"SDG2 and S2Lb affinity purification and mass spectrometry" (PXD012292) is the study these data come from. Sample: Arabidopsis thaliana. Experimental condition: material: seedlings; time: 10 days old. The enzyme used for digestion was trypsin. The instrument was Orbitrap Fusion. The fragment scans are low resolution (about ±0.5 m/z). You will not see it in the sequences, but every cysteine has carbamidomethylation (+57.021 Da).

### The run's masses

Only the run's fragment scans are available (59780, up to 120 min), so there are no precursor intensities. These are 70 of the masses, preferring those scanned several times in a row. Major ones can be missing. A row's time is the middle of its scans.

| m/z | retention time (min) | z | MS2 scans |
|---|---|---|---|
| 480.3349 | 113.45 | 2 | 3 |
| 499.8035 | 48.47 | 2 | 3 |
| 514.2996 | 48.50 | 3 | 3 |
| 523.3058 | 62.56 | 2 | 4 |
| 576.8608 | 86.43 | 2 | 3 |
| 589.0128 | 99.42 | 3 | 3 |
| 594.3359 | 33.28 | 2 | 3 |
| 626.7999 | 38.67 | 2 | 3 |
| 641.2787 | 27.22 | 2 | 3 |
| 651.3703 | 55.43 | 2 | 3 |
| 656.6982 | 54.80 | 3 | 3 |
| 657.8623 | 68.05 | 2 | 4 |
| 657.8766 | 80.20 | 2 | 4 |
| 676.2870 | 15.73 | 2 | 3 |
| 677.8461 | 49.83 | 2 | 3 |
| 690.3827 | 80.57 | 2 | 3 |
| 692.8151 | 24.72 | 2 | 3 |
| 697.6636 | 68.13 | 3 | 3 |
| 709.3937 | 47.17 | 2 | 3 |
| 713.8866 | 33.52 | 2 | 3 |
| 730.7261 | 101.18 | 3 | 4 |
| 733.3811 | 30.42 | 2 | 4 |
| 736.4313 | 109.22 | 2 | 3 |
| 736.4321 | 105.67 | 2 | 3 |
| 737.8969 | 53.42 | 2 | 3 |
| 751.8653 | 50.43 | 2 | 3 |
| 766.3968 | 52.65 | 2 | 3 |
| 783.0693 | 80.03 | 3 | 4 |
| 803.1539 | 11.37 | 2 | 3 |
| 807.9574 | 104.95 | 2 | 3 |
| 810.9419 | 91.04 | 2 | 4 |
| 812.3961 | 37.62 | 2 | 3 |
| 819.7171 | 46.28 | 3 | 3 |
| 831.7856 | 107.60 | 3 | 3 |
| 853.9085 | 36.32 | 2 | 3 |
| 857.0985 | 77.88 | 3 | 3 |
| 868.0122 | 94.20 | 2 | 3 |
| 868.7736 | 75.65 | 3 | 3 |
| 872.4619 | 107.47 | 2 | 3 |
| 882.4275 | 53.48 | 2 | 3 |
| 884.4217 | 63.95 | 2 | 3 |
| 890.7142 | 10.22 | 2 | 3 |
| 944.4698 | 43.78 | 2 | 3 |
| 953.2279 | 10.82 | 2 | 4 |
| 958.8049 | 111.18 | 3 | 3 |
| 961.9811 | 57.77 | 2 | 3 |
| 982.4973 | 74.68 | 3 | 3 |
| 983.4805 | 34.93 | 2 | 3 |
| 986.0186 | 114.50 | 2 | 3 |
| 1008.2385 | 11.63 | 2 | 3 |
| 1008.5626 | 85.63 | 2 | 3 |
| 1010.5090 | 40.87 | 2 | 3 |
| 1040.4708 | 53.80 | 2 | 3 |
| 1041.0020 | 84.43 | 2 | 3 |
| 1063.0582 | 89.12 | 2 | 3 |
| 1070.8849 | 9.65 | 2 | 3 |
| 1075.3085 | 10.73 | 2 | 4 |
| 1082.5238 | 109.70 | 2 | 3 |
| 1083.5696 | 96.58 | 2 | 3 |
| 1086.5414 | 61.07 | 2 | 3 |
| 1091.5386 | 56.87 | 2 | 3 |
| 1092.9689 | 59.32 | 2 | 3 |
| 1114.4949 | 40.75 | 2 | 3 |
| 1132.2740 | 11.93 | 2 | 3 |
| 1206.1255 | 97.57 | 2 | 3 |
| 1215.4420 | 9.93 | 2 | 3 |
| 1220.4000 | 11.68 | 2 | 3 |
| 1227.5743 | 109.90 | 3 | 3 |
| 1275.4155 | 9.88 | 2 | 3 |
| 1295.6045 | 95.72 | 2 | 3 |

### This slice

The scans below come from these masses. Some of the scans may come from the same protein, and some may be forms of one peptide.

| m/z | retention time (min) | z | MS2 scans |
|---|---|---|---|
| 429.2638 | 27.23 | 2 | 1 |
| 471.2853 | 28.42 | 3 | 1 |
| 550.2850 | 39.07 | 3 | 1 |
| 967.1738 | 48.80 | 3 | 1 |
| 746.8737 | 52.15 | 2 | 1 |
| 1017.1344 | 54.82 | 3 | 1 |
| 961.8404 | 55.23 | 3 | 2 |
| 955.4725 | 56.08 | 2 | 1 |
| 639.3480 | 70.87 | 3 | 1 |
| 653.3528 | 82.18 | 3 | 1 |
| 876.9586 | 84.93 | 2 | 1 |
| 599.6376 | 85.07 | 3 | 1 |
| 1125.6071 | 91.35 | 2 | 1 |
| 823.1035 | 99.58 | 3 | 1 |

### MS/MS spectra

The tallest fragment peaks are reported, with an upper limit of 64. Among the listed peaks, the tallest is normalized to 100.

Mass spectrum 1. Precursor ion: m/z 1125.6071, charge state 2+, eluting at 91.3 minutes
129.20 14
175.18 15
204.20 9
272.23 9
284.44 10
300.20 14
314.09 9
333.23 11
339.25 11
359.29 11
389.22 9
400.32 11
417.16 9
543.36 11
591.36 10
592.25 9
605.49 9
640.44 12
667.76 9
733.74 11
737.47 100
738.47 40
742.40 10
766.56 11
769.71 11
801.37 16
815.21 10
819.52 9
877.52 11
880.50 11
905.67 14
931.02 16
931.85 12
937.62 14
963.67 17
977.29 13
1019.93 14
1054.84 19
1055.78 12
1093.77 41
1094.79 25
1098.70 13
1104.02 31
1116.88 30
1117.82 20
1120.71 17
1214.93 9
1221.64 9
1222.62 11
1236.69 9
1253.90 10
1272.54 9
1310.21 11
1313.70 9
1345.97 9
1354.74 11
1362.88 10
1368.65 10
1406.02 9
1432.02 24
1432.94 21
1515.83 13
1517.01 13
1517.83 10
Sequence: AALTSLDM[Oxidation]PLQGVSLPPPLADK (firm)
Protein: Probable mitochondrial-processing peptidase subunit alpha-1, mitochondrial (MPPalpha1, Q9ZU25)
Annotated peaks:
129.20,y1-H2O
333.23,y3
339.25,b4-H2O
543.36,y5
640.44,y6
737.47,y7
738.47,y7 isotope
801.37,b8-H2O
819.52,b8
937.62,y9
1054.84,y20++
1093.77,y11
1094.79,y11 isotope
1116.88,precursor-H2O++
1221.64,y12
1313.70,b13
1432.02,y14
1432.94,y14 isotope

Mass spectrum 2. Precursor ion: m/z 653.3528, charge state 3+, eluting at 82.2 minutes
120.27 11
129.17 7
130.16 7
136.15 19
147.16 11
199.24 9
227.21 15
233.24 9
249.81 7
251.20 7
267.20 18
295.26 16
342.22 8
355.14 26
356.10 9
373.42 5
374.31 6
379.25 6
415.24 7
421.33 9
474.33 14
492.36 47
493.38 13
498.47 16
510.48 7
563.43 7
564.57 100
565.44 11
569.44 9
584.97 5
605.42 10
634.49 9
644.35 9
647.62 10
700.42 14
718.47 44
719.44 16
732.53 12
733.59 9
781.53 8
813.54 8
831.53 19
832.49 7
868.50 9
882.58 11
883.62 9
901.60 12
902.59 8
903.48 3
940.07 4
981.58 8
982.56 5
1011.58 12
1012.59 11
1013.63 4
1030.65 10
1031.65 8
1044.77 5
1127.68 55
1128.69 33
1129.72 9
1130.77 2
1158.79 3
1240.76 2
Sequence: [Acetyl]-AHGLAPEIPEDLYHLIK (good)
Protein: Small ribosomal subunit protein uS15z (RPS13A, P59223) (or a close relative)
Annotated peaks:
129.17,y1-H2O
136.15,imm. Y
147.16,y1
233.24,b2-H2O
251.20,b2
295.26,b6++
373.42,y3
421.33,b4
474.33,b5-H2O
492.36,b5
510.48,y4
564.57,y9++
634.49,b12-H2O++
647.62,precursor-H2O+++
700.42,b7-H2O
718.47,b7
719.44,b7 isotope
813.54,b8-H2O
831.53,b8
832.49,b8 isotope
901.60,y7
902.59,y7 isotope
1030.65,y8
1127.68,y9
1128.69,y9 isotope
1240.76,y10

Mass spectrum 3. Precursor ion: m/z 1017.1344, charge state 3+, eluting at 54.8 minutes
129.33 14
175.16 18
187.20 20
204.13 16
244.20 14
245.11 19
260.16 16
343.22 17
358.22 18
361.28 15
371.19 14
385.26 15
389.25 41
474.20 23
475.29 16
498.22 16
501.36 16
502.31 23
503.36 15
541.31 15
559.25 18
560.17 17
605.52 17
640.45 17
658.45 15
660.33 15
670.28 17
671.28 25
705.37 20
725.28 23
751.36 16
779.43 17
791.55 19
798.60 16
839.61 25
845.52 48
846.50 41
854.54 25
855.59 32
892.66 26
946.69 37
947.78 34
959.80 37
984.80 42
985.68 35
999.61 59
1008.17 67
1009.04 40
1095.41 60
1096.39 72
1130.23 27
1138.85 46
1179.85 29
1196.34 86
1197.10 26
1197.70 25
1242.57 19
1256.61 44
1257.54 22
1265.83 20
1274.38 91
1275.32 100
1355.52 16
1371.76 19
Sequence: SGDEIGVDSPVTSNPM[Oxidation]NASTVQETFANHK picked at isotope +1 (fair) / SGDEIGVDSPVTSN[Deamidated]PM[Oxidation]NASTVQETFANHK (speculative) / SGDEIGVDSPVTSNP[Oxidation]MNASTVQETFANHK picked at isotope +1 (speculative)
Protein: Serine/threonine-protein kinase VPS15 (VPS15, Q9M0E5)
Annotated peaks (first sequence):
260.16,b3
371.19,b4-H2O
389.25,b4
474.20,a5
502.31,b5
541.31,b6-H2O
559.25,b6
658.45,b7
946.69,y17++
1095.41,y20++
1138.85,y21++
1196.34,y22++
1274.38,y24++

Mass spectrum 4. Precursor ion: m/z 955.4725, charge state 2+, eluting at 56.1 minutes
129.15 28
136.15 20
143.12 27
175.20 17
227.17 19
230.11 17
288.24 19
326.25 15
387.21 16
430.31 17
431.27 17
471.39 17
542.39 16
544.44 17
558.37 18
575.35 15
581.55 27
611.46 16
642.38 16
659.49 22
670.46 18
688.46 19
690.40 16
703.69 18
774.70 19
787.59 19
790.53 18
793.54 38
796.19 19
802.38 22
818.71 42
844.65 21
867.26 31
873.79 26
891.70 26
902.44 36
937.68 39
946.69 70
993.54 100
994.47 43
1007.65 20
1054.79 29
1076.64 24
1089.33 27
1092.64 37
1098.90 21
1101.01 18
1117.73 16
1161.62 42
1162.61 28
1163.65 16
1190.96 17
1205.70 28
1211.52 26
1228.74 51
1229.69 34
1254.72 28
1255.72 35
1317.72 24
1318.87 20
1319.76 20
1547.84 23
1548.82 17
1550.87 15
Sequence: QTLQSFIVPQSQDGSM[Oxidation]K (firm)
Protein: hypothetical protein (AT9943_LOCUS10863, A0A7G2EK67)
Annotated peaks:
129.15,y1-H2O
230.11,b2
326.25,b3-NH3
471.39,b4
558.37,b5
688.46,b6-NH3
790.53,a7
818.71,b7
891.70,y16++
946.69,precursor-H2O++
993.54,y9
994.47,y9 isotope
1092.64,y10
1205.70,y11

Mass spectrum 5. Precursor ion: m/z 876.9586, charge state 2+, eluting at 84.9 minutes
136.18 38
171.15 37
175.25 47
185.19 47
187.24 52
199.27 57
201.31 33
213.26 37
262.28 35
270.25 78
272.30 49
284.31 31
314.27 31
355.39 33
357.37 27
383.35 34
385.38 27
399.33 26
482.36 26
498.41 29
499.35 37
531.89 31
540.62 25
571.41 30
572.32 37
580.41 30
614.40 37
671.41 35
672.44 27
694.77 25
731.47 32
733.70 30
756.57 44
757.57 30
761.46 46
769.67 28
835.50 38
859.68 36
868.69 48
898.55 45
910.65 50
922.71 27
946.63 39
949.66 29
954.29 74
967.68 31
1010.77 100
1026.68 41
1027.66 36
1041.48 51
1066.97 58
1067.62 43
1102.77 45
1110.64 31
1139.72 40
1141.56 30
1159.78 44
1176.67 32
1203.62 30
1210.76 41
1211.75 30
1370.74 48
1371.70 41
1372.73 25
Sequence: VVAICALQNLVM[Oxidation]YSR (firm)
Protein: Protein CELLULOSE SYNTHASE INTERACTIVE 1 (CSI1, F4IIM1)
Annotated peaks:
136.18,imm. Y
171.15,a2
175.25,y1
199.27,b2
262.28,y2
270.25,b3
355.39,a4
383.35,b4
572.32,y4
614.40,b6
671.41,y5
898.55,y7
1026.68,y8
1139.72,y9
1210.76,y10
1211.75,y10 isotope
1370.74,y11
1371.70,y11 isotope

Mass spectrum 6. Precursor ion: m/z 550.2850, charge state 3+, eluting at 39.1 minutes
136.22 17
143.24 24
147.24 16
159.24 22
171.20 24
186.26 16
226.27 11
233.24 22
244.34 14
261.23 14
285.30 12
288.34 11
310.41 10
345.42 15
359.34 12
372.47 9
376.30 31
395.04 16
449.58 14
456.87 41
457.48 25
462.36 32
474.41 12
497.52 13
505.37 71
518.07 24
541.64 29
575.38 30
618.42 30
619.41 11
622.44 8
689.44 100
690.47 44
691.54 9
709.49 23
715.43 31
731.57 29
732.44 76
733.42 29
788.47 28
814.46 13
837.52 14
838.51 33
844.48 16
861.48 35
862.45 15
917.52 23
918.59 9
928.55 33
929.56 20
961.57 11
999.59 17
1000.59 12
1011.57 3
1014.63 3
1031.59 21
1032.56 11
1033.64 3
Sequence: RFASINVENIESNR (firm)
Protein: Fructose-bisphosphate aldolase 5, cytosolic (FBA5, O65581)
Annotated peaks:
288.34,b5++
345.42,b6++
376.30,y3
395.04,b7++
462.36,b4
505.37,y4
575.38,b5
618.42,y5
619.41,y5 isotope
689.44,b6
690.47,b6 isotope
715.43,y6-NH3
732.44,y6
733.42,y6 isotope
788.47,b7
844.48,y7-NH3
861.48,y7
862.45,y7 isotope
917.52,b8
918.59,b8 isotope
1014.63,b9-NH3
1031.59,b9
1032.56,b9 isotope

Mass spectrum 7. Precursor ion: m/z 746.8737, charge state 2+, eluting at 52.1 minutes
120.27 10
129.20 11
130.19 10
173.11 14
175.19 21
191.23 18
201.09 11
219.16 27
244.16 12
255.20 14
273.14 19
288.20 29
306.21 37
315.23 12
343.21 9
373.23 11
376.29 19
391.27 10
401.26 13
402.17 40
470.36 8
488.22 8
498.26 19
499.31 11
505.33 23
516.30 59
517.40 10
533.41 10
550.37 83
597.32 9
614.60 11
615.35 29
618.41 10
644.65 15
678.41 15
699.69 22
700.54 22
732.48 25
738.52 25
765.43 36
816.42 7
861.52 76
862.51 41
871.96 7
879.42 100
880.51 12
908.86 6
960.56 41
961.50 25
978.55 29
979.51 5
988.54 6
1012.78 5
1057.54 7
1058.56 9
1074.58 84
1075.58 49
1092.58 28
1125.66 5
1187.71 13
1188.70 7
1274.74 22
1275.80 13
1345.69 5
Relative to scan 6, the neutral mass is about 156.10 Da lighter. Recurring here: scan 6's y3, y4, y5, y6 and y7. Shifted by that mass: scan 6's b4 to 306.21 (b3 here), b6 to 533.41 (b5 here).
Sequence: FASINVENIESNR (firm)
Protein: Fructose-bisphosphate aldolase 5, cytosolic (FBA5, O65581)
Annotated peaks:
175.19,y1
191.23,a2
201.09,b2-H2O
219.16,b2
288.20,b3-H2O
306.21,b3
376.29,y3
391.27,a4
401.26,b4-H2O
488.22,y4-NH3
505.33,y4
516.30,b5-NH3
517.40,b5-NH3 isotope
533.41,b5
615.35,b6-NH3
618.41,y5
732.48,y6
861.52,y7
862.51,y7 isotope
960.56,y8
961.50,y8 isotope
988.54,b9
1057.54,y9-NH3
1074.58,y9
1075.58,y9 isotope
1187.71,y10
1188.70,y10 isotope
1274.74,y11
1275.80,y11 isotope
1345.69,y12

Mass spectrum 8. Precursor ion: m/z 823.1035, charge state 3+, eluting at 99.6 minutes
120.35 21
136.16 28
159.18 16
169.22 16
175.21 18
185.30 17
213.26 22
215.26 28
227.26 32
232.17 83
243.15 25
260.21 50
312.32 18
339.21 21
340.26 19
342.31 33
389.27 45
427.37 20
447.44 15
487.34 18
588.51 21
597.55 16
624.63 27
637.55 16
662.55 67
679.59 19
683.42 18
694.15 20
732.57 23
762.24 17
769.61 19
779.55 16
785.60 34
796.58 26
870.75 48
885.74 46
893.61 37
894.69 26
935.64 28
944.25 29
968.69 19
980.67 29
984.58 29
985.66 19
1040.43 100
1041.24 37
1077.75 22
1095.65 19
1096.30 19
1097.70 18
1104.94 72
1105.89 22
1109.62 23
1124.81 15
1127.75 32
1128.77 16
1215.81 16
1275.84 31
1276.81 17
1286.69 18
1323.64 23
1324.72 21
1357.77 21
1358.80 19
Sequence: CVEPLVSLLVTEFSPAQHSVVR (firm)
Protein: Protein CELLULOSE SYNTHASE INTERACTIVE 1 (CSI1, F4IIM1)
Annotated peaks:
175.21,y1
232.17,a2
260.21,b2
389.27,b3
447.44,y8++ or y12-H2O+++
597.55,y5
679.59,y12++
694.15,y19+++
785.60,y14++ or b7
796.58,y7
885.74,y16++
893.61,y8
894.69,y8 isotope
980.67,y9
1040.43,y19++
1097.70,b20++
1104.94,y20++
1109.62,y10-H2O
1127.75,y10
1128.77,y10 isotope
1357.77,y12
1358.80,y12 isotope

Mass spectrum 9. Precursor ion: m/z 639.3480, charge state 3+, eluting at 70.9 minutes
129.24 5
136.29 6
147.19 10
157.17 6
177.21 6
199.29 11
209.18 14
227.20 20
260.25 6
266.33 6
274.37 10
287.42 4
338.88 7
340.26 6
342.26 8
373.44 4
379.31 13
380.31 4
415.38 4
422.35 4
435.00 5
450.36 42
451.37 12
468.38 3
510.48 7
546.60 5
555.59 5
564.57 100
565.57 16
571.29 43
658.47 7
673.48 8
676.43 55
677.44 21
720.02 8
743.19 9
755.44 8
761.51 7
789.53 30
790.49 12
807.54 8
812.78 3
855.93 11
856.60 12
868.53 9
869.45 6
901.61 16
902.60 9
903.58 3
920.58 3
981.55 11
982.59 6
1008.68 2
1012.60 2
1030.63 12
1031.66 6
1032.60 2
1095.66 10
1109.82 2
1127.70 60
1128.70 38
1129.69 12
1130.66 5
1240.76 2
Against scan 2, this peptide measures about 42.01 Da lighter. Shared peaks include that scan's y1, y3, y4, y7, y8, y9, y9++ and y10. Moved by the same mass, divided by the ion's charge: that scan's b2 to 209.18, b4 to 379.31, b5 to 450.36, b6++ to 274.37, b7 to 676.43.
Sequence: AHGLAPEIPEDLYHLIK (firm)
Protein: Small ribosomal subunit protein uS15z (RPS13A, P59223) (or a close relative)
Annotated peaks:
129.24,y1-H2O
136.29,imm. Y
147.19,y1
209.18,b2
260.25,y2
266.33,b3
274.37,b6++
373.44,y3
379.31,b4
380.31,b4 isotope
422.35,a5
435.00,b9-H2O++
450.36,b5
451.37,b5 isotope
510.48,y4
564.57,y9++
658.47,b7-H2O
673.48,y5
676.43,b7
677.44,b7 isotope
789.53,b8
790.49,b8 isotope
868.53,b9-H2O
869.45,b9-H2O isotope
901.61,y7
902.60,y7 isotope
1012.60,y8-H2O
1030.63,y8
1031.66,y8 isotope
1127.70,y9
1128.70,y9 isotope
1130.66,b11
1240.76,y10

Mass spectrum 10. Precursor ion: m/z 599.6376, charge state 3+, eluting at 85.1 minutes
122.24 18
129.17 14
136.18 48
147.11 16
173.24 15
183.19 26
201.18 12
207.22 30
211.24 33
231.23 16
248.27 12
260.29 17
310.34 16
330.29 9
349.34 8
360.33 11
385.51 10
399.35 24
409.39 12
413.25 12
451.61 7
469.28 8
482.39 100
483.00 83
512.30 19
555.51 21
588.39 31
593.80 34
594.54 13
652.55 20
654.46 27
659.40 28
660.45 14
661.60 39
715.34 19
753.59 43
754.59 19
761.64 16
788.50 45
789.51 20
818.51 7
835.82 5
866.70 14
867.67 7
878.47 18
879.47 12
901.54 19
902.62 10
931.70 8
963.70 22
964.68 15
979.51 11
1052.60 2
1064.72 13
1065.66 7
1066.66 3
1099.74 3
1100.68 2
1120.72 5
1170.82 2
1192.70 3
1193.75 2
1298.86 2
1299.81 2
Sequence: QFTVEQYIEFLSHR (firm)
Protein: GDSL esterase/lipase At5g45950 (At5g45950, Q9FJ41)
Annotated peaks:
136.18,imm. Y
248.27,a2
330.29,y5++
399.35,y3
451.61,y7++
512.30,y4
593.80,precursor-H2O+++
652.55,y10-H2O++
659.40,y5
660.45,y5 isotope
661.60,y10++
715.34,b6-H2O
761.64,y12++
788.50,y6
789.51,y6 isotope
878.47,b7-H2O
879.47,b7-H2O isotope
901.54,y7
902.62,y7 isotope
1064.72,y8
1065.66,y8 isotope
1120.72,b9-H2O
1192.70,y9
1193.75,y9 isotope

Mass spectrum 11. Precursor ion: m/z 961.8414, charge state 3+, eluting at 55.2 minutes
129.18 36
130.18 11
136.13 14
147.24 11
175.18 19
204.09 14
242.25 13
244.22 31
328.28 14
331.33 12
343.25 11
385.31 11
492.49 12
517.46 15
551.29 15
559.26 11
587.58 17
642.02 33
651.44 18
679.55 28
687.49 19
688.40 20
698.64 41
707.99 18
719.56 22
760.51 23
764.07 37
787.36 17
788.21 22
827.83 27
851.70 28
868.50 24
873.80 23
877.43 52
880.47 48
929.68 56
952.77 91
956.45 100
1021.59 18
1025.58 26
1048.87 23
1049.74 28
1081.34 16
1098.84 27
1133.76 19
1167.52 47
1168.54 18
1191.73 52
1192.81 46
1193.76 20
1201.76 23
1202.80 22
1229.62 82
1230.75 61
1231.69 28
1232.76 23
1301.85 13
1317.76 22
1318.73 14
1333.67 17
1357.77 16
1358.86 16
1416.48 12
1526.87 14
Sequence: ALNDHHVLLEGTLLKPNMVTPGSDSPK (good)
Protein: Fructose-bisphosphate aldolase 5, cytosolic (FBA5, O65581)
Annotated peaks:
129.18,y1-H2O
147.24,y1
244.22,y2
331.33,y3
551.29,b5
679.55,y13++
687.49,y7
688.40,b6
698.64,b13-H2O++
764.07,b14++
787.36,b7
788.21,y8
827.83,b15++
1048.87,b19++ or y20++
1098.84,y21++
1167.52,y22++
1229.62,y12
1230.75,y12 isotope
1357.77,y13
1358.86,y13 isotope
1526.87,b14

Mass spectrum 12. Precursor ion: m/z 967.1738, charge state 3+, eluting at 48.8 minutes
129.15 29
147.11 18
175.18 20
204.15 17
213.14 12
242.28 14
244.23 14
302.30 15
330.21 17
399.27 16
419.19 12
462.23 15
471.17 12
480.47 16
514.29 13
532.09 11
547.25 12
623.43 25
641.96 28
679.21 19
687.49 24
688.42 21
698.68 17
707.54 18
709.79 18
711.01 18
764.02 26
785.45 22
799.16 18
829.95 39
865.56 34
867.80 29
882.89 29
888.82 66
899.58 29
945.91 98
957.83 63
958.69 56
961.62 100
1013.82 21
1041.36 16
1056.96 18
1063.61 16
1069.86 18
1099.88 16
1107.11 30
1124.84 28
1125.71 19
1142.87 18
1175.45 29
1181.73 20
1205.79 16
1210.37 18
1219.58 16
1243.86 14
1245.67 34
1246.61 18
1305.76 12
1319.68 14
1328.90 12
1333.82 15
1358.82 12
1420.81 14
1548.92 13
Compared with scan 11, the neutral mass is about 16.00 Da heavier. Shared peaks include scan 11's b14++, y1 and y2. Moved by the same mass: scan 11's y12 to 1245.67.
Sequence: ALNDHHVLLEGTLLKPNM[Oxidation]VTPGSDSPK (good)
Protein: Fructose-bisphosphate aldolase 5, cytosolic (FBA5, O65581)
Annotated peaks:
129.15,y1-H2O
147.11,y1
244.23,y2
687.49,y7 or y13++
698.68,b13-H2O++
707.54,b13++
764.02,b14++
961.62,precursor-H2O+++
1013.82,b9
1124.84,b10-H2O
1142.87,b10
1175.45,y22++ or b22-H2O++
1181.73,b11-H2O
1243.86,y23++
1245.67,y12
1246.61,y12 isotope
1328.90,b25++

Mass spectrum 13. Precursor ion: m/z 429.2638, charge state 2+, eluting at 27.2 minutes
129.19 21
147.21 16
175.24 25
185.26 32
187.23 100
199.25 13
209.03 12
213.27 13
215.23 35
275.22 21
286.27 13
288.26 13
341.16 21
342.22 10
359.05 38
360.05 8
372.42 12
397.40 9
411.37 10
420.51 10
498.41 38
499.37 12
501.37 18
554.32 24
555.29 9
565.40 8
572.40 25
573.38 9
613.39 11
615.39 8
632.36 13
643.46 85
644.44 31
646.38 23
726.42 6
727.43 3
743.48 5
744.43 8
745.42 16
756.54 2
Sequence: TLAAAAIAR (firm)
Protein: Protein CELLULOSE SYNTHASE INTERACTIVE 1 (CSI1, F4IIM1)
Annotated peaks:
175.24,y1
187.23,a2
215.23,b2
286.27,b3
420.51,precursor-H2O++
501.37,y5
572.40,y6
573.38,y6 isotope
643.46,y7
644.44,y7 isotope
756.54,y8

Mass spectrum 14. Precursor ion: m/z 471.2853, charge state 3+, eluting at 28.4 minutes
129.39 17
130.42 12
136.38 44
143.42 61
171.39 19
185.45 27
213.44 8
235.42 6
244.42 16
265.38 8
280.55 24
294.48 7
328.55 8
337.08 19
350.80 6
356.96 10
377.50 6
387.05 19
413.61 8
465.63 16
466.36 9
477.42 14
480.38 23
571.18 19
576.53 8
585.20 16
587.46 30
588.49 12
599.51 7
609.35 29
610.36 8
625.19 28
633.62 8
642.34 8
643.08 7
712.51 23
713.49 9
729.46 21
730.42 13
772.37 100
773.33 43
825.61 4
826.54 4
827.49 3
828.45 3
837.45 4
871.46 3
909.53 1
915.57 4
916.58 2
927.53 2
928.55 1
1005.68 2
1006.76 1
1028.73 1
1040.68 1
Sequence: QEIWRLKITPK (good)
Protein: Putative non-LTR retroelement reverse transcriptase (At2g01840, Q9SIS9)
Annotated peaks:
356.96,b5++ or b8+++
413.61,b6++
465.63,precursor-H2O+++
585.20,b9++
642.34,y10++
826.54,b6

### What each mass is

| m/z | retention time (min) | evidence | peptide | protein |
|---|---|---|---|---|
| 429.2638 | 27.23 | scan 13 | TLAAAAIAR | CSI1 |
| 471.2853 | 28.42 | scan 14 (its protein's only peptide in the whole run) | QEIWRLKITPK | Putative non-LTR retroelement reverse transcriptase (Q9SIS9) (rests on one peptide) |
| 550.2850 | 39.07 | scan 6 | RFASINVENIESNR | FBA5 |
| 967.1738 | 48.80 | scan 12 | ALNDHHVLLEGTLLKPNM[Oxidation]VTPGSDSPK | FBA5 |
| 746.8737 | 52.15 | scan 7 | FASINVENIESNR | FBA5 |
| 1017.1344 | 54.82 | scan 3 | SGDEIGVDSPVTSNPM[Oxidation]NASTVQETFANHK picked at isotope +1 (modification uncertain) | VPS15 |
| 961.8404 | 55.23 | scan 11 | ALNDHHVLLEGTLLKPNMVTPGSDSPK | FBA5 |
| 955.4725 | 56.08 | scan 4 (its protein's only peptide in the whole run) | QTLQSFIVPQSQDGSM[Oxidation]K | hypothetical protein (A0A7G2EK67) (rests on one peptide) |
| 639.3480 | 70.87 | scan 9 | AHGLAPEIPEDLYHLIK | RPS13A (or a close relative) |
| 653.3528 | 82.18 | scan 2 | [Acetyl]-AHGLAPEIPEDLYHLIK | RPS13A (or a close relative) |
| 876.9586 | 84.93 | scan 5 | VVAICALQNLVM[Oxidation]YSR | CSI1 |
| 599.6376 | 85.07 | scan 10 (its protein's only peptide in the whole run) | QFTVEQYIEFLSHR | At5g45950 (rests on one peptide) |
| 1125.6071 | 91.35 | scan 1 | AALTSLDM[Oxidation]PLQGVSLPPPLADK | MPPalpha1 |
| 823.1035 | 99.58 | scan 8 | CVEPLVSLLVTEFSPAQHSVVR | CSI1 |

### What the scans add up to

- Scans 5, 8 and 13: 3 peptides of Protein CELLULOSE SYNTHASE INTERACTIVE 1 (CSI1, F4IIM1). These scans cover residues 800-808, 1410-1431 and 1844-1858 of its 2150 residues.
- Scans 6, 7, 11 and 12: 3 peptides of Fructose-bisphosphate aldolase 5, cytosolic (FBA5, O65581). These scans cover residues 39-52 and 211-237 of its 358 residues.